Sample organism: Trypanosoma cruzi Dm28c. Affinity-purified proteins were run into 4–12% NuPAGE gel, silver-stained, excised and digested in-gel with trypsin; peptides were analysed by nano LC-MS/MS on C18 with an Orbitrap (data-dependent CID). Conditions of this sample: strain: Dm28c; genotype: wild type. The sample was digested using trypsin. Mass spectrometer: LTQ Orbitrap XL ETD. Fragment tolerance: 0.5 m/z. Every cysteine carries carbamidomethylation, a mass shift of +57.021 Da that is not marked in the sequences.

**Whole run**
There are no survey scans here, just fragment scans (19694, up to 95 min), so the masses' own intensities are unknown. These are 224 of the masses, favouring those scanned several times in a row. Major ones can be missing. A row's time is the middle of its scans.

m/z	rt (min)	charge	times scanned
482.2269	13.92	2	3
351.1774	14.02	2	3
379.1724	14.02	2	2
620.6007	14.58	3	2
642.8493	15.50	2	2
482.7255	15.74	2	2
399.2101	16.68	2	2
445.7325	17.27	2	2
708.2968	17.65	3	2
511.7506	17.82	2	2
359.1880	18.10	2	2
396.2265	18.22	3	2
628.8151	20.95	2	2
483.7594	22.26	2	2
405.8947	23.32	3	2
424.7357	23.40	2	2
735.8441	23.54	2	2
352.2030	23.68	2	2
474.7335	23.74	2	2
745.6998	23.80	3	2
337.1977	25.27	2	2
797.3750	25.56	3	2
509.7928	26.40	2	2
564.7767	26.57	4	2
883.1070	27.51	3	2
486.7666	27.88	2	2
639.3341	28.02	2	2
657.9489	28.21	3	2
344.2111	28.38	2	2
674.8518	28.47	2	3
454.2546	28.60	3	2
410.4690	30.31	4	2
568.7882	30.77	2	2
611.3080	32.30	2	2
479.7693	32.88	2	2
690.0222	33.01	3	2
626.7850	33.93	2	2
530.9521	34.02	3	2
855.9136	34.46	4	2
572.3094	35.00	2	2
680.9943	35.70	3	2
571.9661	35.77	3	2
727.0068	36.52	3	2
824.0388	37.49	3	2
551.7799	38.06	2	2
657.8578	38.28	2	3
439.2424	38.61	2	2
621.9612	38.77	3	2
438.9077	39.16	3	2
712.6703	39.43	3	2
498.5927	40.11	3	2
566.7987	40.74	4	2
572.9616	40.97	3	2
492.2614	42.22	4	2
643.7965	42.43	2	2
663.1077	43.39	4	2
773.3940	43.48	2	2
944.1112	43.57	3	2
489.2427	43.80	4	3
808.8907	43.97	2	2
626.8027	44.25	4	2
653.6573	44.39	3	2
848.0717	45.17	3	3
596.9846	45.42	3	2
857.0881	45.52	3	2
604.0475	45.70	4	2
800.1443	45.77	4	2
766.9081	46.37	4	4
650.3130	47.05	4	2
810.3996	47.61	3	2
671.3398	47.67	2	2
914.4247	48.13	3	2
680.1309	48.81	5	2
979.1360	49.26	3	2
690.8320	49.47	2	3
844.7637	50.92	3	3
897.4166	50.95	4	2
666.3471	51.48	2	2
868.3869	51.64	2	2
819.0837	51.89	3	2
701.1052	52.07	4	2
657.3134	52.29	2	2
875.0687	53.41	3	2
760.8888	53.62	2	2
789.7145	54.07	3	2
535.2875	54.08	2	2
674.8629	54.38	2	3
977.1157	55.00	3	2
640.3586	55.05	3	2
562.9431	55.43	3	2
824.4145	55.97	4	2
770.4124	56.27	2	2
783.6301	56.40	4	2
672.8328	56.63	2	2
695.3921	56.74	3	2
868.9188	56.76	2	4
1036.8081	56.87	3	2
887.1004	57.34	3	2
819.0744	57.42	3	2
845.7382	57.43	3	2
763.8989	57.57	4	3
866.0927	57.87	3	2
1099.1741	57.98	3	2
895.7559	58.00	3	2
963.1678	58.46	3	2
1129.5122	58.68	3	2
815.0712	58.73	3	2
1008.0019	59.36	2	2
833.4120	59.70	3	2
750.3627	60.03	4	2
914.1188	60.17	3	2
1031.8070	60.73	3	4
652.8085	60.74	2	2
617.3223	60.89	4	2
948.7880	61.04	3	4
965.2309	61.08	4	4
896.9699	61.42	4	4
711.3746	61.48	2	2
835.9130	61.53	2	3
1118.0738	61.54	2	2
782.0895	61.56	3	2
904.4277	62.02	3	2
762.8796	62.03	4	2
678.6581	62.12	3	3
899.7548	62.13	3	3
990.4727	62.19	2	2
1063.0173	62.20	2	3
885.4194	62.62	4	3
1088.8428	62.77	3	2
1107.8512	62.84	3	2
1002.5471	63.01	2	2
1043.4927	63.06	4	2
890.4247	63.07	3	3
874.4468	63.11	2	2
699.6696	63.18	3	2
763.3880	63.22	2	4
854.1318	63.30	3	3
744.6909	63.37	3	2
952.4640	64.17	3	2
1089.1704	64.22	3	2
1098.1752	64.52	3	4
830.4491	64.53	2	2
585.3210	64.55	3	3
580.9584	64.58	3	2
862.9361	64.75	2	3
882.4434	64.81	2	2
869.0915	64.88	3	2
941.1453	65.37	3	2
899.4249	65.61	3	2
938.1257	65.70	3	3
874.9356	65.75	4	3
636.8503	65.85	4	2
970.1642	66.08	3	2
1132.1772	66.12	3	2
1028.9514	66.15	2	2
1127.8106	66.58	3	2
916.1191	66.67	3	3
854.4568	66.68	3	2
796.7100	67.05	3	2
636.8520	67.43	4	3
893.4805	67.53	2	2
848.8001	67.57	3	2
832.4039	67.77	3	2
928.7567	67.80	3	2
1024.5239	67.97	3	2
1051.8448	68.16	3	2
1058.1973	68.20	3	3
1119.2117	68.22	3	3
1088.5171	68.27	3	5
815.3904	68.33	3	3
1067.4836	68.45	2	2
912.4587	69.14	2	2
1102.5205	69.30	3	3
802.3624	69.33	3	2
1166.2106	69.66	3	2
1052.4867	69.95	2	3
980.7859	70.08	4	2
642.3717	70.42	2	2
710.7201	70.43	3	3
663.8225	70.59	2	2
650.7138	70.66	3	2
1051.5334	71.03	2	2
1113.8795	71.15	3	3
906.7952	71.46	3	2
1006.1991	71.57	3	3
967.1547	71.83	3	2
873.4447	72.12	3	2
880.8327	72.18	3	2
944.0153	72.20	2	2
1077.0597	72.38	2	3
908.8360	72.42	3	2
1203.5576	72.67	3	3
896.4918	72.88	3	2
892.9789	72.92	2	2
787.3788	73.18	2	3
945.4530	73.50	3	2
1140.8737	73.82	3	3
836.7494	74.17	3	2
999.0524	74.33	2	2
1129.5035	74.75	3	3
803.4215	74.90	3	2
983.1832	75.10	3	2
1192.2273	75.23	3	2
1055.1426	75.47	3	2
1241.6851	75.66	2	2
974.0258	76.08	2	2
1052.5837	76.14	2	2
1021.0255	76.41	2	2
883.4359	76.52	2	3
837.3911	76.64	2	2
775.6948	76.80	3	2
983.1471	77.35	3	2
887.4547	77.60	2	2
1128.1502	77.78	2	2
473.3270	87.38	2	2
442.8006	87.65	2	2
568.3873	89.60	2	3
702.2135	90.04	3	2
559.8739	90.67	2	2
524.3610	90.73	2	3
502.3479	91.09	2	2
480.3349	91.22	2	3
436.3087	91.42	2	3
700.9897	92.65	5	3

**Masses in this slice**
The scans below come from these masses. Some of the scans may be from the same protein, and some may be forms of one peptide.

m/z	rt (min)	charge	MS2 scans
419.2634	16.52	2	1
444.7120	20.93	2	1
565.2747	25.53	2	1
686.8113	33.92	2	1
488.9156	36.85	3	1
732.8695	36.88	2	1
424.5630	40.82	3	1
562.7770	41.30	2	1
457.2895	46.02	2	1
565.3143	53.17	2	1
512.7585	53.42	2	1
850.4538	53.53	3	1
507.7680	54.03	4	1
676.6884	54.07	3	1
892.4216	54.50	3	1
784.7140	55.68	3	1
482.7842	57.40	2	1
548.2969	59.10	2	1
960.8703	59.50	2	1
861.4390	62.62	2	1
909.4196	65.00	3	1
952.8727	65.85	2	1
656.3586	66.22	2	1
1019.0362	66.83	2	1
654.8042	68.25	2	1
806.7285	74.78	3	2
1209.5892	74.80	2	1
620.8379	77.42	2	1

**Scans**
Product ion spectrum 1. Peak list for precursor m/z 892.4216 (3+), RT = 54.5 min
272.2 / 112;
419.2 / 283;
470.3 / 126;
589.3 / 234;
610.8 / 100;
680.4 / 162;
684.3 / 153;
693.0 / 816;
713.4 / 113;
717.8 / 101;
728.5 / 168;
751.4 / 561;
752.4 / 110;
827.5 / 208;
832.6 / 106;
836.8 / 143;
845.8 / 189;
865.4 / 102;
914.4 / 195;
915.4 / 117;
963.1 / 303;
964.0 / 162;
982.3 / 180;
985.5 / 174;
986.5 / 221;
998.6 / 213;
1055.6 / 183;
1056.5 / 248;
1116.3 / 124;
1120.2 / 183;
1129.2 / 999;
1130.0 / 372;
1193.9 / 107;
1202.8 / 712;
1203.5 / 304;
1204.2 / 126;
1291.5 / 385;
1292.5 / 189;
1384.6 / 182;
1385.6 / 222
Annotation:
272.2  y2 +PR
419.2  y3 +F
713.4  y5 +FF
827.5  y6 +N
914.4  y7 +S
985.5  y8 +A
1056.5  y9 +A
1384.6  y13
693.0  y13^2+
728.5  y14^2+ +A
963.1  y19^2+
998.6  y20^2+ +A
680.4  b7
751.4  b8 +A
610.8  b13^2+
1291.5  b14 +A
845.8  b19^2+
982.3  b22^2+ +ASN
1055.6  b23^2+ +F
1129.2  b24^2+ +F
1202.8  b25^2+ +F
836.8  b19-H2O^2+
1120.2  b24-H2O^2+
684.3  y13-NH3^2+ or y13-H2O^2+
752.4  b8 M+1
915.4  y7 M+1
1292.5  b14 M+1
Peptide call: THEAAAVAPADADAPGSSAASNFFFPR
P(correct): 90%

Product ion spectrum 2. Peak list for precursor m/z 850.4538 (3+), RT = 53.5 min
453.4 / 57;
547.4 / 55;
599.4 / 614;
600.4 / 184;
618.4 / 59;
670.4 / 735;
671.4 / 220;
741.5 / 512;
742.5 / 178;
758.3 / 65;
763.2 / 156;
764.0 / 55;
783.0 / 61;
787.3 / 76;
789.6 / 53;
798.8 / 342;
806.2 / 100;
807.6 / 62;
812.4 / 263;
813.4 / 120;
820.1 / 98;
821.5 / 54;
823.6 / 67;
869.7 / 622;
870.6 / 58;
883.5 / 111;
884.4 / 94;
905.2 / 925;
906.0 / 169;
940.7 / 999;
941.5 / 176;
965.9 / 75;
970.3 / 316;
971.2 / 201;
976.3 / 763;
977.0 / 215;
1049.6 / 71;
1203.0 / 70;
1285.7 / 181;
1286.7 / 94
Annotation:
599.4  y7
670.4  y8 +A
741.5  y9 +A
812.4  y10 +A
883.5  y11 +A
547.4  b6
618.4  b7 +A
1285.7  b16
763.2  b19^2+ +PAA
798.8  b20^2+ +A
869.7  b22^2+ +AA
905.2  b23^2+ +A
940.7  b24^2+ +A
976.3  b25^2+ +A
789.6  b20-H2O^2+
758.3  a9
600.4  y7 M+1
671.4  y8 M+1
742.5  y9 M+1
813.4  y10 M+1
1286.7  b16 M+1
Peptide call: VSFGGVAPAAGGATAAPAAAAAAAAPAAAAAK
P(correct): 85%

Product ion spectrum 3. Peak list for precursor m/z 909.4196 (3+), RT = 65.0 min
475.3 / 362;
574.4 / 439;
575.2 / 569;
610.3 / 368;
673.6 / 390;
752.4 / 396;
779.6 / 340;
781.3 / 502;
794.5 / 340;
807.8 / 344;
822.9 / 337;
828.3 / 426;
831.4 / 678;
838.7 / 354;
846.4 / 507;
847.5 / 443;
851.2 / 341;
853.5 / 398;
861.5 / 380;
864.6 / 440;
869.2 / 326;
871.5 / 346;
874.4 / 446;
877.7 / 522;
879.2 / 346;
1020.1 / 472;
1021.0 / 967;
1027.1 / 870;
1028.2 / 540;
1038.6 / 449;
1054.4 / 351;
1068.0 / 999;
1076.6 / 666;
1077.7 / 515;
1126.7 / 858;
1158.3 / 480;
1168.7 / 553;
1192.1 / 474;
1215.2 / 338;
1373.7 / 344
Annotation:
475.3  y4
673.6  y6 +VV
831.4  y8 +GT
1126.7  b22^2+
574.4  y5 or b7
Peptide call: DGTVSGGSMQILNDEFDEGTVVDVNK
P(correct): 60%

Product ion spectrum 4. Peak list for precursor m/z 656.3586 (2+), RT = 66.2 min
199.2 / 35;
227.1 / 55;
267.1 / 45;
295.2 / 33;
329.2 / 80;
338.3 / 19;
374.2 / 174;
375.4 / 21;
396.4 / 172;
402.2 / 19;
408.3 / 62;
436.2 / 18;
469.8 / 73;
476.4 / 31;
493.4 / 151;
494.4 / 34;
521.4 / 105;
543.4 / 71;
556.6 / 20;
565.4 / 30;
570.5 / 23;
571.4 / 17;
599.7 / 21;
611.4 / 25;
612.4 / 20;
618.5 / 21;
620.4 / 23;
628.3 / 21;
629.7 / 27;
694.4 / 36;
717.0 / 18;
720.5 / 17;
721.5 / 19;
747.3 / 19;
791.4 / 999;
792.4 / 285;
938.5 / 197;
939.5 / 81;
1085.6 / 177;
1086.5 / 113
Annotation:
402.2  y3 +NLR
565.4  y4 +Y
694.4  y5 +E
791.4  y6 +P
396.4  y6^2+
938.5  y7 +F
469.8  y7^2+
1085.6  y8 +F
543.4  y8^2+
227.1  b2 +LL
374.2  b3 +F
521.4  b4 +F
618.5  b5 +P
199.2  a2
493.4  a4
375.4  b3 M+1
792.4  y6 M+1
939.5  y7 M+1
1086.5  y8 M+1
Peptide call: LLFFPEYNLR
P(correct): 99%

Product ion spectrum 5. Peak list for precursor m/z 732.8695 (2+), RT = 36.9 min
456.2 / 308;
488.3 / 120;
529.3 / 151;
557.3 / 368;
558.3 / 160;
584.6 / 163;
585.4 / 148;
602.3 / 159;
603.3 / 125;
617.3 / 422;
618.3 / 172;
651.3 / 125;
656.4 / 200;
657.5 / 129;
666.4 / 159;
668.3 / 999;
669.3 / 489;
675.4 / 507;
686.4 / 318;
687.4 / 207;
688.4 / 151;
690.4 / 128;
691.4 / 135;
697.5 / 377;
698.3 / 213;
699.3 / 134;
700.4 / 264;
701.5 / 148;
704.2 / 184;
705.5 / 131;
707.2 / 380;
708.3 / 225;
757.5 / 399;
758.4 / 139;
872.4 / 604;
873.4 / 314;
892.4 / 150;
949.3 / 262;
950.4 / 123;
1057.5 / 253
Annotation:
456.2  y4
557.3  y5 +T
656.4  y6 +V
757.5  y7 +T
872.4  y8 +D
1057.5  y10 +GK
529.3  y10^2+
675.4  y12^2+ +YE
558.3  y5 M+1
758.4  y7 M+1
873.4  y8 M+1
Peptide call: DYEGKDTVTPLAR
P(correct): 85%
Alternative assignments: DYEGKDTVTPIAR (confidence 15%)
These differ only by I and L, which have the same mass.

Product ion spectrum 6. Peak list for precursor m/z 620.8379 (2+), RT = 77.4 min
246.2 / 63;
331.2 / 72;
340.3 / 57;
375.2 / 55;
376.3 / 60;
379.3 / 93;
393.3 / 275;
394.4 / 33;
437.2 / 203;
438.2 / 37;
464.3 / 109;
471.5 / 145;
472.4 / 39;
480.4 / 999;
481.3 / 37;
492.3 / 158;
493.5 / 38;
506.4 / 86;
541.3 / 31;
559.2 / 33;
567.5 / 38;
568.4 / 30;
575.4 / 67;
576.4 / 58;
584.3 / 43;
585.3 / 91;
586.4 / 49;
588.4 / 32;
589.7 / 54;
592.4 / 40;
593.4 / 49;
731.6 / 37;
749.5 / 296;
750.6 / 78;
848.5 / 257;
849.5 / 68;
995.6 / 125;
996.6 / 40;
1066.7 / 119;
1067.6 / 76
Annotation:
246.2  y2 +AR
393.3  y3 +F
506.4  y4 +I
749.5  y6 +EN
480.4  y8^2+ +PL
379.3  b4
492.3  b5 +L
848.5  b8 +ENI
995.6  b9 +F
1066.7  b10 +A
376.3  y3-NH3
471.5  y8-H2O^2+
464.3  a5
593.4  a6
394.4  y3 M+1
493.5  b5 M+1
750.6  y6 M+1
849.5  b8 M+1
996.6  b9 M+1
1067.6  b10 M+1
Peptide call: (pyro)-QGLPLENIFAR
P(correct): 99%

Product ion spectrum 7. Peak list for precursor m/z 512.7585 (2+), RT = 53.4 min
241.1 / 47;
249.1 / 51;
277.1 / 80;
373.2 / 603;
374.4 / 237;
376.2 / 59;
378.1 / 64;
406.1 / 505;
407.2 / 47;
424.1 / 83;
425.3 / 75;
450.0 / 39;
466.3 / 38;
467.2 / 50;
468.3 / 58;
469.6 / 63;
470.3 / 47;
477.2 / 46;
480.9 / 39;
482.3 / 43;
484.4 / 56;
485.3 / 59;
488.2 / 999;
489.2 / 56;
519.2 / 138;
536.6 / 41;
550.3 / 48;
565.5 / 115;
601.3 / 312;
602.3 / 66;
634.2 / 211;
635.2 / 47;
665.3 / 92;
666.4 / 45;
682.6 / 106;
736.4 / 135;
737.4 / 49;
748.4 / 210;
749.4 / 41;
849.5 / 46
Annotation:
373.2  y3 +PTR
488.2  y4 +D
601.3  y5 +I
748.4  y6 +F
277.1  b2 +EF
424.1  b3 +F
406.1  b3-H2O
519.2  b4-H2O
634.2  b5-H2O
249.1  a2
407.2  b3-H2O M+1
489.2  y4 M+1
602.3  y5 M+1
635.2  b5-H2O M+1
Peptide call: EFFIDPTR
P(correct): 99%

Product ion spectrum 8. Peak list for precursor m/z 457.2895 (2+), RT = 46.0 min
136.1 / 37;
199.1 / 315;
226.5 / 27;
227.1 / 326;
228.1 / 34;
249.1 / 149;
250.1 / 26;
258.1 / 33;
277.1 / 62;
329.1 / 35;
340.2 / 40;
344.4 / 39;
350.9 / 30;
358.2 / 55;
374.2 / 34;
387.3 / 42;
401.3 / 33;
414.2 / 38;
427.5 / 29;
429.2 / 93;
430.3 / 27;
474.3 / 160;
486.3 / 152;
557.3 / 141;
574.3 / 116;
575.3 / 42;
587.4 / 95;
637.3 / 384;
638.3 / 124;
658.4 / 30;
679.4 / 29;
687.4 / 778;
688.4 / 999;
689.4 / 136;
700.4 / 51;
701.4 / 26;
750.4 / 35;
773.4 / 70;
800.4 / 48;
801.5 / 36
Annotation:
374.2  y3 +INK
574.3  y5 +EA
687.4  y6 +L
800.4  y7 +L
227.1  b2 +IL
340.2  b3 +L
557.3  y5-NH3
750.4  b7-NH3
199.1  a2
575.3  y5 M+1
Peptide call: ILLEAINK
P(correct): 45%
Alternative assignments: IILEAINK (confidence 45%)
These differ only by I and L, which have the same mass.

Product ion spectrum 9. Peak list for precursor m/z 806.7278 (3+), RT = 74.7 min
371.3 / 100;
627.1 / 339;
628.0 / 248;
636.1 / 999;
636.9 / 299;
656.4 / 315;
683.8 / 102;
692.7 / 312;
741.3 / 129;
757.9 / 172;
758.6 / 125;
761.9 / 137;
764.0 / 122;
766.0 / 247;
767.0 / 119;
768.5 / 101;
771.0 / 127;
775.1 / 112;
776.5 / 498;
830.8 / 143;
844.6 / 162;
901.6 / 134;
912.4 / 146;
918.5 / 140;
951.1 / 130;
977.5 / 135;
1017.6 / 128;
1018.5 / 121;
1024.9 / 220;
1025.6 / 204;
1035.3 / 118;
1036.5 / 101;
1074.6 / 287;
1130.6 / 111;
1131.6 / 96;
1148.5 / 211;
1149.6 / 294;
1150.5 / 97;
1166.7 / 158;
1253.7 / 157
Annotation:
371.3  y3 +VPR
636.1  y11^2+
692.7  y12^2+ +L
766.0  y13^2+ +F
830.8  y14^2+ +E
1035.3  b8
1148.5  b9 +L
918.5  b15^2+
1024.9  b17^2+ +LV
1253.7  y11-NH3
627.1  y11-H2O^2+
741.3  b6-H2O
1130.6  b9-H2O
912.4  y15^2+ or y8-H2O
1131.6  b9-H2O M+1
Peptide call: ETSMFYEFLPENSPYLVVPR
P(correct): 90%

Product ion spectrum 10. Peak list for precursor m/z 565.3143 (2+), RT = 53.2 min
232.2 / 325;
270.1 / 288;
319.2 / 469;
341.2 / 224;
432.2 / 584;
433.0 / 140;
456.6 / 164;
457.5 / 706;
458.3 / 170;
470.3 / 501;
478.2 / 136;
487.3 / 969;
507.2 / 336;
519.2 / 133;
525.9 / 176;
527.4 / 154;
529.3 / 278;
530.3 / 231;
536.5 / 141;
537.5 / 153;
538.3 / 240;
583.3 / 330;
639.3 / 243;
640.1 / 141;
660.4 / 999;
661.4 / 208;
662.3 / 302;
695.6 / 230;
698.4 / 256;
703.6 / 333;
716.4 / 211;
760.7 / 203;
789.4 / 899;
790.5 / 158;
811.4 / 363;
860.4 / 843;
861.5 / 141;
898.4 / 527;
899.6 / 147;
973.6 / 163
Annotation:
232.2  y2 +GR
319.2  y3 +S
432.2  y4 +L
660.4  y6 +LD
789.4  y7 +E
860.4  y8 +A
973.6  y9 +I
487.3  y9^2+
270.1  b3 +GVI
341.2  b4 +A
470.3  b5 +E
583.3  b6 +L
698.4  b7 +D
811.4  b8 +L
898.4  b9 +S
529.3  y5-H2O
433.0  y4 M+1
661.4  y6 M+1
790.5  y7 M+1
861.5  y8 M+1
899.6  b9 M+1
Peptide call: GVIAELDLSGR
P(correct): 99%

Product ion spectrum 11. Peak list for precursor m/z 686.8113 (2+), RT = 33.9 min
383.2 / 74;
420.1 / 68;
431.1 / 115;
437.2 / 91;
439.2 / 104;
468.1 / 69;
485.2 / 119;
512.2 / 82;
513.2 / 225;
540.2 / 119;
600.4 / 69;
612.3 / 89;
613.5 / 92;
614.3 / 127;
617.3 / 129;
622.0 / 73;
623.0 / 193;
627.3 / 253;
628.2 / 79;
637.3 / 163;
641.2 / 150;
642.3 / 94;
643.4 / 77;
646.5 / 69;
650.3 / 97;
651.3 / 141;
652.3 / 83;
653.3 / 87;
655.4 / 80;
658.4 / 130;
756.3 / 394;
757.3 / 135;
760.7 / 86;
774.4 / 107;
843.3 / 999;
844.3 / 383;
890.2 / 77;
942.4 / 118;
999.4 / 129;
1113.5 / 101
Annotation:
439.2  y3 +YTR
540.2  y4 +T
627.3  y5 +S
756.3  y6 +E
843.3  y7 +S
942.4  y8 +V
999.4  y9 +G
1113.5  y10 +N
623.0  y11^2+ +M
658.4  y12^2+ +A
431.1  b5
617.3  b7 +VS
512.2  b6-H2O
513.2  b6-NH3
628.2  y5 M+1
757.3  y6 M+1
844.3  y7 M+1
Peptide call: GAMNGVSESTYTR
P(correct): 99%

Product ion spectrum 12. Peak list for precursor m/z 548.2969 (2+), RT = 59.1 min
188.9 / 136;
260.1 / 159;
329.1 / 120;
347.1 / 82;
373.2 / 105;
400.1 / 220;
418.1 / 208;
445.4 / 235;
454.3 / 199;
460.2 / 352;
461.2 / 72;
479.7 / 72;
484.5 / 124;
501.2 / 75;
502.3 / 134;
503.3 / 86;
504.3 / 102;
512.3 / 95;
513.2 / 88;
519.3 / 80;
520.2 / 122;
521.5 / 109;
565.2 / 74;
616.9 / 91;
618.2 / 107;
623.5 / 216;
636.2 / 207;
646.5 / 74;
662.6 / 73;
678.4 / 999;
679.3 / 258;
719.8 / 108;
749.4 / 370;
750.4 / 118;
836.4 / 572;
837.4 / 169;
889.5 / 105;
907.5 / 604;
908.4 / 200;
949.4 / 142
Annotation:
373.2  y3 +ILK
460.2  y4 +S
678.4  y6 +FA
749.4  y7 +A
836.4  y8 +S
907.5  y9 +A
454.3  y9^2+
188.9  b2 +GM
347.1  b4 +AS
418.1  b5 +A
565.2  b6 +F
636.2  b7 +A
949.4  b10 +SIL
889.5  y9-H2O
445.4  y9-H2O^2+
329.1  b4-H2O
400.1  b5-H2O
618.2  b7-H2O
260.1  b3 or y2
461.2  y4 M+1
679.3  y6 M+1
750.4  y7 M+1
837.4  y8 M+1
908.4  y9 M+1
Peptide call: GMASAFASILK
P(correct): 99%

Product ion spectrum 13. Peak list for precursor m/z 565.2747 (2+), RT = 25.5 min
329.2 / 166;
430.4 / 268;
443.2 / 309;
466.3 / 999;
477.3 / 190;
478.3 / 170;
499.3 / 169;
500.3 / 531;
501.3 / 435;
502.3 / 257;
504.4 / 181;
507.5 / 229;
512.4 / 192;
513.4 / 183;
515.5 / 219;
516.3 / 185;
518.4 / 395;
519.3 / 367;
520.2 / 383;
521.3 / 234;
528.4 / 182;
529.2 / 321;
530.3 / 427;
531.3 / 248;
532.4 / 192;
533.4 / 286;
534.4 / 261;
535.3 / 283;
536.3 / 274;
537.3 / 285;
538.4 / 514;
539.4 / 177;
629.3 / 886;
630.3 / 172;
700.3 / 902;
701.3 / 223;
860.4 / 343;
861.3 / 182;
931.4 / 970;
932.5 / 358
Annotation:
329.2  y3 +GPR
443.2  y4 +N
629.3  y6 +GE
700.3  y7 +A
860.4  y8 +C
931.4  y9 +A
466.3  y9^2+
630.3  y6 M+1
701.3  y7 M+1
861.3  y8 M+1
932.5  y9 M+1
Peptide call: VVACAGENGPR
P(correct): 95%

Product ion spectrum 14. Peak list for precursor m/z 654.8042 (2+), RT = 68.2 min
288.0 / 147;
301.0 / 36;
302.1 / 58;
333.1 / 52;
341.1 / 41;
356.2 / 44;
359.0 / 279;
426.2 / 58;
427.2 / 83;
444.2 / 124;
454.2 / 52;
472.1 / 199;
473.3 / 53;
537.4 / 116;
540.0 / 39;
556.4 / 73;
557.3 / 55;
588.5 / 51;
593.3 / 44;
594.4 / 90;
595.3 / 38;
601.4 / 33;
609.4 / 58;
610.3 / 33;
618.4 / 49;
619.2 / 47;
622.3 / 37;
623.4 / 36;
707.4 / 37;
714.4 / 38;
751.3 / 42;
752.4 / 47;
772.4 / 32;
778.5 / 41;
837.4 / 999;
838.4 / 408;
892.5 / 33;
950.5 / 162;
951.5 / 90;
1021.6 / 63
Annotation:
333.1  y2 +WK
537.4  y4 +GF
837.4  y6 +WN
950.5  y7 +I
1021.6  y8 +A
288.0  b3 +DGD
359.0  b4 +A
472.1  b5 +I
772.4  b7 +WN
341.1  b4-H2O
454.2  b5-H2O
444.2  a5
473.3  b5 M+1
838.4  y6 M+1
951.5  y7 M+1
Peptide call: DGDAIWNGFWK
P(correct): 99%

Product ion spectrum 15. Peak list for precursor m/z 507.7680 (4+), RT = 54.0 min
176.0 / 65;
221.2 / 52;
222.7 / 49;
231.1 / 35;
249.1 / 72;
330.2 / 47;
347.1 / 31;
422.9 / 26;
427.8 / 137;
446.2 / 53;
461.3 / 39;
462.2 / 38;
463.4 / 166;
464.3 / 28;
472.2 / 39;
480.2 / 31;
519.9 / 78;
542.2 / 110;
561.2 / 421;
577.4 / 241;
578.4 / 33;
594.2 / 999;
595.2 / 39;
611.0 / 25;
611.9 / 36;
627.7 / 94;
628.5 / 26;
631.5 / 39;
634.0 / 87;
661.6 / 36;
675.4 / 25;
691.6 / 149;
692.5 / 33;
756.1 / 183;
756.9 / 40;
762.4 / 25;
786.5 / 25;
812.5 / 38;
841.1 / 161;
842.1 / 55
Annotation:
427.8  y7^2+
463.4  y8^2+ +A
519.9  y9^2+ +L
577.4  y10^2+ +D
634.0  y11^2+ +L
691.6  y12^2+ +D
756.1  y13^2+ +E
812.5  y14^2+ +L
542.2  y14^3+
841.1  y15^2+ +G
561.2  y15^3+
594.2  y16^3+ +V
627.7  y17^3+ +T
249.1  b2 +FT
762.4  b7
231.1  b2-H2O
330.2  b3-H2O
221.2  a2
Peptide call: FTVGLEDLDLAGHSELRR
P(correct): 99%

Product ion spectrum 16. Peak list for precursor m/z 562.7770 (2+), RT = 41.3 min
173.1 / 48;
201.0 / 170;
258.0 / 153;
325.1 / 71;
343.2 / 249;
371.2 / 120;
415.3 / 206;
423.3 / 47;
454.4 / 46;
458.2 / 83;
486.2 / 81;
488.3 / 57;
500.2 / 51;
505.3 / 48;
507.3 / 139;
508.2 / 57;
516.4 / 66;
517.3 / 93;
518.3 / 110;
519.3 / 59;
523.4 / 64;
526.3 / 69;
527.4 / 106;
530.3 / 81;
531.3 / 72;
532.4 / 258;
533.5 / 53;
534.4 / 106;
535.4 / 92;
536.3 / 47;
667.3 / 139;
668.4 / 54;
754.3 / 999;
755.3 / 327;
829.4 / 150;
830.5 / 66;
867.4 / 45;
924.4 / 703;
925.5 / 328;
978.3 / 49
Annotation:
423.3  y3 +YLK
667.3  y5 +DE
754.3  y6 +S
867.4  y7 +I
924.4  y8 +G
527.4  y9^2+ +E
201.0  b2 +AE
258.0  b3 +G
371.2  b4 +I
458.2  b5 +S
978.3  b9
325.1  y5-H2O^2+
518.3  y9-H2O^2+
173.1  a2
343.2  a4
668.4  y5 M+1
755.3  y6 M+1
925.5  y8 M+1
Peptide call: AEGISDEYLK
P(correct): 99%

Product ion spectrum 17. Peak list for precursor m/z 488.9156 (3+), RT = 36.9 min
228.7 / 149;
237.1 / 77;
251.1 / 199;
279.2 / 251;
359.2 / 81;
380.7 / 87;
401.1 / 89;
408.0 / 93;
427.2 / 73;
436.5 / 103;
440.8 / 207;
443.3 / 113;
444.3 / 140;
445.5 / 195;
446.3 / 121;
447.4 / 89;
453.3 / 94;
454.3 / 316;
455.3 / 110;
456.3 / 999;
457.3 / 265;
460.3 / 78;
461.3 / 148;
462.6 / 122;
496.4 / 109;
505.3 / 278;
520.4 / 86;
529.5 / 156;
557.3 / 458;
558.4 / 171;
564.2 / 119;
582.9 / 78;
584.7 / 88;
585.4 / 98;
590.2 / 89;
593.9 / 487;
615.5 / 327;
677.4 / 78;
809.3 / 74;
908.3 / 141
Same neutral mass as scan 5, at another charge and at about the same time. The peaks in common include scan 5's y4, y5 and y10^2+.
Annotation:
359.2  y3 +LAR
456.3  y4 +P
228.7  y4^2+
557.3  y5 +T
529.5  y10^2+
593.9  y11^2+ +E
408.0  b3 +DYE
809.3  b7
908.3  b8 +V
454.3  b8^2+
505.3  b9^2+ +T
520.4  y10-H2O^2+
496.4  b9-H2O^2+
251.1  a2
279.2  b2 or y5^2+
457.3  y4 M+1
558.4  y5 M+1
Peptide call: DYEGKDTVTPLAR
P(correct): 85%
Alternative assignments: DYEGKDTVTPIAR (confidence 15%)
These differ only by I and L, which have the same mass.

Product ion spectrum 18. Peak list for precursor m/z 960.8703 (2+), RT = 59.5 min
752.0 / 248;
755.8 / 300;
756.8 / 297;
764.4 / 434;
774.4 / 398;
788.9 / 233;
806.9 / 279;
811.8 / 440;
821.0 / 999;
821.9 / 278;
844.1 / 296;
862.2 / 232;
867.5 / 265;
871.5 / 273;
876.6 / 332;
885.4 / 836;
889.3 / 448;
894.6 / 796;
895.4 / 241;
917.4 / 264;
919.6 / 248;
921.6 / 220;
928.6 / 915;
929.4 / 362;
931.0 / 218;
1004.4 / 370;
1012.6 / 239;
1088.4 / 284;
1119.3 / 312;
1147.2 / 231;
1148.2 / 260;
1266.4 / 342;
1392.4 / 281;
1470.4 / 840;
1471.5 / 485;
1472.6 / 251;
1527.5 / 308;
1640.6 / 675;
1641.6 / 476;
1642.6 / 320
Annotation:
917.4  y8
774.4  b6
889.3  b7 +D
1004.4  b8 +D
1119.3  b9 +D
1266.4  b10 +M(ox)
1470.4  b12 +GF
1527.5  b13 +G
764.4  b13^2+
1640.6  b14 +L
821.0  b14^2+
894.6  b15^2+ +F
1471.5  b12 M+1
1641.6  b14 M+1
Peptide call: KEEEEEDDDM(ox)GFGLFD
P(correct): 99%

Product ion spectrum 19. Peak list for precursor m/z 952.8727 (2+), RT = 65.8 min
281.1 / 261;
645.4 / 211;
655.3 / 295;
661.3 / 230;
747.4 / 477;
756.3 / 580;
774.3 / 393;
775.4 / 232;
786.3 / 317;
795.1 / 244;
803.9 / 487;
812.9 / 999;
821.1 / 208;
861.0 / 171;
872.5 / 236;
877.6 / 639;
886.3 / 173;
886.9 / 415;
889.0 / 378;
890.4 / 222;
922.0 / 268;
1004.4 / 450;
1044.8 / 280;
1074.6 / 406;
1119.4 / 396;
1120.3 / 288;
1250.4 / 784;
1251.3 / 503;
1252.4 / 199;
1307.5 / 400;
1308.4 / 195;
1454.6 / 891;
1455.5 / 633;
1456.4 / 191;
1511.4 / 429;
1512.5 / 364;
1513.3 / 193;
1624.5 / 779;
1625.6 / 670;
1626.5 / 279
Against scan 18, the neutral mass is about 16.00 Da lighter. The peaks in common include scan 18's b6, b8 and b9. Moved by the same mass, divided by the ion's charge: scan 18's b10 to 1250.4, b12 to 1454.6, b13 to 1511.4, b14 to 1624.5, b14^2+ to 812.9.
Annotation:
281.1  y2 +FD
655.3  y6
786.3  y7 +M
774.3  b6
1004.4  b8 +DD
1119.4  b9 +D
1250.4  b10 +M
1307.5  b11 +G
1454.6  b12 +F
1511.4  b13 +G
1624.5  b14 +L
812.9  b14^2+
886.3  b15^2+ +F
645.4  b5 or b11-H2O^2+
756.3  b6-H2O or b13^2+
775.4  b6 M+1
1120.3  b9 M+1
1251.3  b10 M+1
1308.4  b11 M+1
1455.5  b12 M+1
1512.5  b13 M+1
1625.6  b14 M+1
Peptide call: KEEEEEDDDMGFGLFD
P(correct): 99%

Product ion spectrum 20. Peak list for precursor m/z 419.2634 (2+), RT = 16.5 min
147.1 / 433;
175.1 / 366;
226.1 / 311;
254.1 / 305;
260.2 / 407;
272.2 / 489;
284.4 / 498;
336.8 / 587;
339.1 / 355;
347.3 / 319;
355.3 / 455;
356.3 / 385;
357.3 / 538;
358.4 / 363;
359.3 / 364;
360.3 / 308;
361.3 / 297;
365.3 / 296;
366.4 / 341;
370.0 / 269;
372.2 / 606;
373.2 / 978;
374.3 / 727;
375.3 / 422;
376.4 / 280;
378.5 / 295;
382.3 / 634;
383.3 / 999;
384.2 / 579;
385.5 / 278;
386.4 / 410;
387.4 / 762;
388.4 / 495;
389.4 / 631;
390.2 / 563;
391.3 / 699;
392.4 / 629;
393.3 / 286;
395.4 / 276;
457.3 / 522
Annotation: none
Peptide call: unassigned

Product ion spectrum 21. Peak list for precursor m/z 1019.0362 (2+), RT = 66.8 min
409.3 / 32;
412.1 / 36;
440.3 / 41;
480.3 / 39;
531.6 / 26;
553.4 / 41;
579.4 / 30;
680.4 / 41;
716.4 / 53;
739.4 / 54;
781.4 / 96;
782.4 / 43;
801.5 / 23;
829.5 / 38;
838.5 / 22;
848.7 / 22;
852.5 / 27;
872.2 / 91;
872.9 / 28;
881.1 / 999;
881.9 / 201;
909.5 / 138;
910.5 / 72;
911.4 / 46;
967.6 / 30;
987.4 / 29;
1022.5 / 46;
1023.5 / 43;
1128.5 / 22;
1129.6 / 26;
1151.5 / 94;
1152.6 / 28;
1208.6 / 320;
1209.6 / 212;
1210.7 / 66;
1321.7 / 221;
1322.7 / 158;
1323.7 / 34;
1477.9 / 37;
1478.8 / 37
Annotation:
409.3  y3 +YAR
480.3  y4 +A
579.4  y5 +V
680.4  y6 +T
781.4  y7 +T
909.5  y8 +Q
1022.5  y9 +I
1151.5  y10 +E
1208.6  y11 +G
1321.7  y12 +L
1477.9  y14 +GV
739.4  y14^2+
881.1  y17^2+ +PDA
716.4  b7
829.5  b8 +L
1128.5  b11 +GEI
872.2  y17-H2O^2+
801.5  a8
987.4  a10
782.4  y7 M+1
910.5  y8 M+1
1152.6  y10 M+1
1209.6  y11 M+1
1322.7  y12 M+1
1478.8  y14 M+1
Peptide call: YIPDAGVLGEIQTTVAYAR
P(correct): 99%

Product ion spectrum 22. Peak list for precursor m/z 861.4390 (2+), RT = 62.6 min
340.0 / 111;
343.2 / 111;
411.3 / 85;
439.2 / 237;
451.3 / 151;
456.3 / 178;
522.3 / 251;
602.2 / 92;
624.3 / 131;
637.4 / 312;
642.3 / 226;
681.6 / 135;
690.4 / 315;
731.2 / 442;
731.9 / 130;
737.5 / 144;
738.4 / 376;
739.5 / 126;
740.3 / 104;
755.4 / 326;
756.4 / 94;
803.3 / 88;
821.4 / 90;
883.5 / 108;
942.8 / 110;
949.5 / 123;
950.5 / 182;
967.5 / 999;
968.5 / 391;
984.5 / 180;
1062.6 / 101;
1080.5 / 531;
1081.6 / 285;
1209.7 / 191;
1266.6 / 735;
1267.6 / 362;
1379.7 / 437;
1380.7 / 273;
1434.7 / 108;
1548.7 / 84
Annotation:
451.3  y3 +YLR
522.3  y4 +A
637.4  y5 +D
738.4  y6 +T
967.5  y8 +QT
1080.5  y9 +I
1209.7  y10 +E
1266.6  y11 +G
1379.7  y12 +L
690.4  y12^2+
343.2  b4
456.3  b5 +L
642.3  b7 +GE
755.4  b8 +I
883.5  b9 +Q
984.5  b10 +T
1434.7  b14
821.4  y7-H2O
949.5  y8-H2O
950.5  y8-NH3
1062.6  y9-H2O
681.6  y12-H2O^2+
624.3  b7-H2O
737.5  b8-H2O
739.5  y6 M+1
756.4  b8 M+1
968.5  y8 M+1
1081.6  y9 M+1
1267.6  y11 M+1
1380.7  y12 M+1
Peptide call: DAGVLGEIQTTDAYLR
P(correct): 99%

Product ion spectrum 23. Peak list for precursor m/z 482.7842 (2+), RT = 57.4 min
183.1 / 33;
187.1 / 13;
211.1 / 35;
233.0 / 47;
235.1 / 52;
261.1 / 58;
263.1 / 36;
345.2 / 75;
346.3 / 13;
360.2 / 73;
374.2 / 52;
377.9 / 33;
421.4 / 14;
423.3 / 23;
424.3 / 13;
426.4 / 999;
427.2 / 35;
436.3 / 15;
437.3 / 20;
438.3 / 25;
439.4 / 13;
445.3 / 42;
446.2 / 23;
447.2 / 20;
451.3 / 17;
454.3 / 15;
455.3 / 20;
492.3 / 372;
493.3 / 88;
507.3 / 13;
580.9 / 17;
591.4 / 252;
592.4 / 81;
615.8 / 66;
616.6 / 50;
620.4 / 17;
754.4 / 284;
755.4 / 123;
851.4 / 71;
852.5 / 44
Annotation:
345.2  y3 +GLR
492.3  y4 +F
591.4  y5 +V
754.4  y6 +Y
377.9  y6^2+
851.4  y7 +P
426.4  y7^2+
211.1  b2 +LP
374.2  b3 +Y
455.3  b4-H2O
183.1  a2
445.3  a4
493.3  y4 M+1
592.4  y5 M+1
755.4  y6 M+1
852.5  y7 M+1
Peptide call: LPYVFGLR
P(correct): 99%

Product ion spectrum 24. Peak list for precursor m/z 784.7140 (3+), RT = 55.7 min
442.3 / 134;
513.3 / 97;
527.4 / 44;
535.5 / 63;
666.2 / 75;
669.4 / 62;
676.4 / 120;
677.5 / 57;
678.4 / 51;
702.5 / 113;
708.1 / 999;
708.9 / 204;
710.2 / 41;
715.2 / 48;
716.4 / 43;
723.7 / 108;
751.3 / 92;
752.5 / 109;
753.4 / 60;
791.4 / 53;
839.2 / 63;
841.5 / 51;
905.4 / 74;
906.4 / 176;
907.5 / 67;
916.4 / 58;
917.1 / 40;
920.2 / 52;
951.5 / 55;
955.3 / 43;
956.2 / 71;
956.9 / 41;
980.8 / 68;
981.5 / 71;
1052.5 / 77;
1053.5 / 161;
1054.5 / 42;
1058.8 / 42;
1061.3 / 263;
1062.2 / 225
Annotation:
442.3  y4
513.3  y5 +A
676.4  y6 +Y
791.4  y7 +D
905.4  y8 +N
1052.5  y9 +F
1061.3  y18^2+
708.1  y18^3+
723.7  b12^2+
1053.5  b9-H2O
677.5  y6 M+1
Peptide call: MVPQKPMCVEVFNDYAPLGR selected as M+1
P(correct): 90%

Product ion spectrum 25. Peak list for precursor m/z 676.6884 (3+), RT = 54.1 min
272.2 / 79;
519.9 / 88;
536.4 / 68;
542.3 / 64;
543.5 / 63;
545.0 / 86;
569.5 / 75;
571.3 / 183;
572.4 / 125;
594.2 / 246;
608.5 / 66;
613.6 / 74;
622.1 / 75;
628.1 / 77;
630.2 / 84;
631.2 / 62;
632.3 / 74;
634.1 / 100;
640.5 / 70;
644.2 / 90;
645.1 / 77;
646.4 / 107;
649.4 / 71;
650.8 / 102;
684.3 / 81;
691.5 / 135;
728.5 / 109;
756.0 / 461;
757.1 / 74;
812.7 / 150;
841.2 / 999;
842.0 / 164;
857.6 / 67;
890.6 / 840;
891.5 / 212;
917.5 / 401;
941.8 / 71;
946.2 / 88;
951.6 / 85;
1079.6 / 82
Same neutral mass as scan 15, in a different charge state and at about the same time. Shared peaks include that scan's y9^2+, y11^2+, y12^2+, y13^2+, y14^2+, y15^2+ and y16^3+.
Annotation:
519.9  y9^2+
634.1  y11^2+ +LD
691.5  y12^2+ +D
756.0  y13^2+ +E
812.7  y14^2+ +L
841.2  y15^2+ +G
890.6  y16^2+ +V
594.2  y16^3+
728.5  b14^2+
857.6  b8-H2O
Peptide call: FTVGLEDLDLAGHSELRR
P(correct): 90%

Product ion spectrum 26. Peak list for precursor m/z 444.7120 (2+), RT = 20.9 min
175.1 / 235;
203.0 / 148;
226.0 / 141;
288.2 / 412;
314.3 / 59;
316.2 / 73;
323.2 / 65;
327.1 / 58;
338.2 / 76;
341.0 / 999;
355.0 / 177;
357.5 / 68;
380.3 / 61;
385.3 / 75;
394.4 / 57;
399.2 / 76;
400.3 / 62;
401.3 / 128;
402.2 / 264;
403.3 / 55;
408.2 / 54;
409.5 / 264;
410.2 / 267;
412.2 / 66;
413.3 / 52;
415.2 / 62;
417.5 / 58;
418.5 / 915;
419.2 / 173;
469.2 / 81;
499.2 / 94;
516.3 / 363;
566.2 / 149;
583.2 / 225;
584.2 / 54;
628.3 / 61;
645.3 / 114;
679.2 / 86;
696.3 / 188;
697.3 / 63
Annotation:
175.1  y1 +R
288.2  y2 +L
402.2  y3 +N
516.3  y4 +N
645.3  y5 +E
323.2  y5^2+
380.3  y6^2+ +N
385.3  y3-NH3
499.2  y4-NH3
628.3  y5-NH3
226.0  b2-H2O
355.0  b3-H2O
469.2  b4-H2O
583.2  b5-H2O
696.3  b6-H2O
403.3  y3 M+1
Peptide call: ENENNLR
P(correct): 90%

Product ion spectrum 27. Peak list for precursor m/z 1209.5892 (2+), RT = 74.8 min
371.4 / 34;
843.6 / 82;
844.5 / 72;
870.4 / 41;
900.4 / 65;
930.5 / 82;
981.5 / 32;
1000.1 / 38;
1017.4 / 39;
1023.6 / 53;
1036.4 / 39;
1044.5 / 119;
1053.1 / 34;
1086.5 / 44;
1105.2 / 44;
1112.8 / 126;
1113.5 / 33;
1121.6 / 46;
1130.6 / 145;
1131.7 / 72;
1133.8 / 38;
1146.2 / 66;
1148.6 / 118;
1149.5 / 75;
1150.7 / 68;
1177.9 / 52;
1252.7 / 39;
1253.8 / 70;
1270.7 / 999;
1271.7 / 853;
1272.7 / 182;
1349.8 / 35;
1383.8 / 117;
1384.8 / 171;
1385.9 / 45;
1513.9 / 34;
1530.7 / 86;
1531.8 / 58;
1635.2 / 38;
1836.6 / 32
Annotation:
371.4  y3 +VPR
843.6  y7
930.5  y8 +S
1044.5  y9 +N
1270.7  y11 +PE
1383.8  y12 +L
1530.7  y13 +F
1148.6  b9
1252.7  y11-H2O
1513.9  y13-NH3
870.4  b7-H2O
1017.4  b8-H2O
1130.6  b9-H2O
1131.7  b9-H2O M+1
1149.5  b9 M+1
1271.7  y11 M+1
1531.8  y13 M+1
Peptide call: ETSMFYEFLPENSPYLVVPR
P(correct): 90%

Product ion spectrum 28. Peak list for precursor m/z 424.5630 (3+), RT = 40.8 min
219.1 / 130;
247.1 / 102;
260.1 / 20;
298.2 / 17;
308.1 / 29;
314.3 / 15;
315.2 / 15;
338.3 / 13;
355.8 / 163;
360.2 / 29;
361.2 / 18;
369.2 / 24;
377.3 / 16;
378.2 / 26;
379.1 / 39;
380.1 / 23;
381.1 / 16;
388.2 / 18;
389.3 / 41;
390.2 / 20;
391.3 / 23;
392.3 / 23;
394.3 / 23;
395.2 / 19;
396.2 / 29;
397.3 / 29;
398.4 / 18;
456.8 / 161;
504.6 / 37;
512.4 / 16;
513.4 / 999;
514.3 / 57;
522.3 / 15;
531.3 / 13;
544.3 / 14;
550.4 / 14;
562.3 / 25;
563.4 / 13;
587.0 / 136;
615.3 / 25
Annotation:
355.8  y6^2+
456.8  y8^2+ +SD
513.4  y9^2+ +I
587.0  y10^2+ +F
247.1  b2 +VF
360.2  b3 +I
562.3  b5 +SD
219.1  a2
Peptide call: VFISDPTSHIR
P(correct): 99%

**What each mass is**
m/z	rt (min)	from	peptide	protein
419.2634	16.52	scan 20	no label	-
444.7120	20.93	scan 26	ENENNLR	-
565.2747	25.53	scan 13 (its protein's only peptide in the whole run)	VVACAGENGPR	Proteasome subunit beta (V5C017) (rests on one peptide)
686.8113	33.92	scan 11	GAMNGVSESTYTR	Calpain-like cysteine peptidase (V5BEL3)
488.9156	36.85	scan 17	DYEGKDTVTPLAR	Putative retrotransposon hot spot (RHS) protein (A0A2V2VV79)
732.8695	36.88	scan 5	DYEGKDTVTPLAR	Putative retrotransposon hot spot (RHS) protein (A0A2V2VV79)
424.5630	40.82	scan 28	VFISDPTSHIR	Putative retrotransposon hot spot (RHS) protein (A0A2V2WQS8)
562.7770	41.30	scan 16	AEGISDEYLK	Calpain-like cysteine peptidase (V5BEL3)
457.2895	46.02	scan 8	ILLEAINK (I or L uncertain)	Putative retrotransposon hot spot (RHS) protein (A0A2V2VV79)
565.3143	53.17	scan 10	GVIAELDLSGR	CSD domain-containing protein (V5DC73)
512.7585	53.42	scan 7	EFFIDPTR	Putative retrotransposon hot spot (RHS) protein (A0A2V2VV79)
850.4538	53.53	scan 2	VSFGGVAPAAGGATAAPAAAAAAAAPAAAAAK	Large ribosomal subunit protein P1 (P26643)
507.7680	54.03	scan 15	FTVGLEDLDLAGHSELRR	CSD domain-containing protein (V5DC73)
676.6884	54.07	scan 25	FTVGLEDLDLAGHSELRR	CSD domain-containing protein (V5DC73)
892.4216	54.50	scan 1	THEAAAVAPADADAPGSSAASNFFFPR	CSD domain-containing protein (V5DC73)
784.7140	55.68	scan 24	MVPQKPMCVEVFNDYAPLGR selected as M+1	Elongation factor 1-alpha (Ef-1-alpha) (V5DGZ5)
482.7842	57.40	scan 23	LPYVFGLR	Calpain-like cysteine peptidase (V5BEL3)
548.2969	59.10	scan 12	GMASAFASILK	Large ribosomal subunit protein P1 (P26643)
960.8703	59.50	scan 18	KEEEEEDDDM(ox)GFGLFD	Large ribosomal subunit protein P1 (P26643)
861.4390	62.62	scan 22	DAGVLGEIQTTDAYLR	Putative retrotransposon hot spot (RHS) protein (A0A2V2WQS8)
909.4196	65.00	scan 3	DGTVSGGSMQILNDEFDEGTVVDVNK (uncertain)	Calpain-like cysteine peptidase (V5BEL3), if the peptide is right
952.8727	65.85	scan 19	KEEEEEDDDMGFGLFD	Large ribosomal subunit protein P1 (P26643)
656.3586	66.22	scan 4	LLFFPEYNLR	Calpain-like cysteine peptidase (V5BEL3)
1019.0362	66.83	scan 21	YIPDAGVLGEIQTTVAYAR	Putative retrotransposon hot spot (RHS) protein (A0A2V2VV79)
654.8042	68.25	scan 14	DGDAIWNGFWK	Calpain-like cysteine peptidase (V5BEL3)
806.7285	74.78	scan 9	ETSMFYEFLPENSPYLVVPR	Calpain-like cysteine peptidase (V5BEL3)
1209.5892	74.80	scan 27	ETSMFYEFLPENSPYLVVPR	Calpain-like cysteine peptidase (V5BEL3)
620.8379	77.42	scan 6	(pyro)-QGLPLENIFAR	Putative retrotransposon hot spot (RHS) protein (A0A2V2VV79)

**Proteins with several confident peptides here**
- Scans 1, 10, 15 and 25: 3 peptides of CSD domain-containing protein (TCDM_06757, V5DC73). These scans cover residues 69-95, 199-209 and 217-234 of its 383 residues.
- Scans 2, 12, 18 and 19: 3 peptides of Large ribosomal subunit protein P1 (P26643). These scans cover residues 41-51 and 62-109 of its 109 residues.
- Scans 4, 9, 11, 14, 16, 23 and 27: 6 peptides of Calpain-like cysteine peptidase (TCDM_09423, V5BEL3). These scans cover residues 136-145, 403-415, 429-438, 449-459, 594-613 and 621-628 of its 692 residues. Scan 3 may belong here too.
- Scans 5, 6, 7, 8, 17 and 21: 5 peptides of Putative retrotransposon hot spot (RHS) protein (C4B63_7g444, A0A2V2VV79). These scans cover residues 133-140, 242-249, 395-413, 444-456 and 1068-1078 of its 1229 residues.
- Scans 22 and 28: 2 peptides of Putative retrotransposon hot spot (RHS) protein (C3747_68g81, A0A2V2WQS8). These scans cover residues 231-241 and 530-545 of its 1062 residues.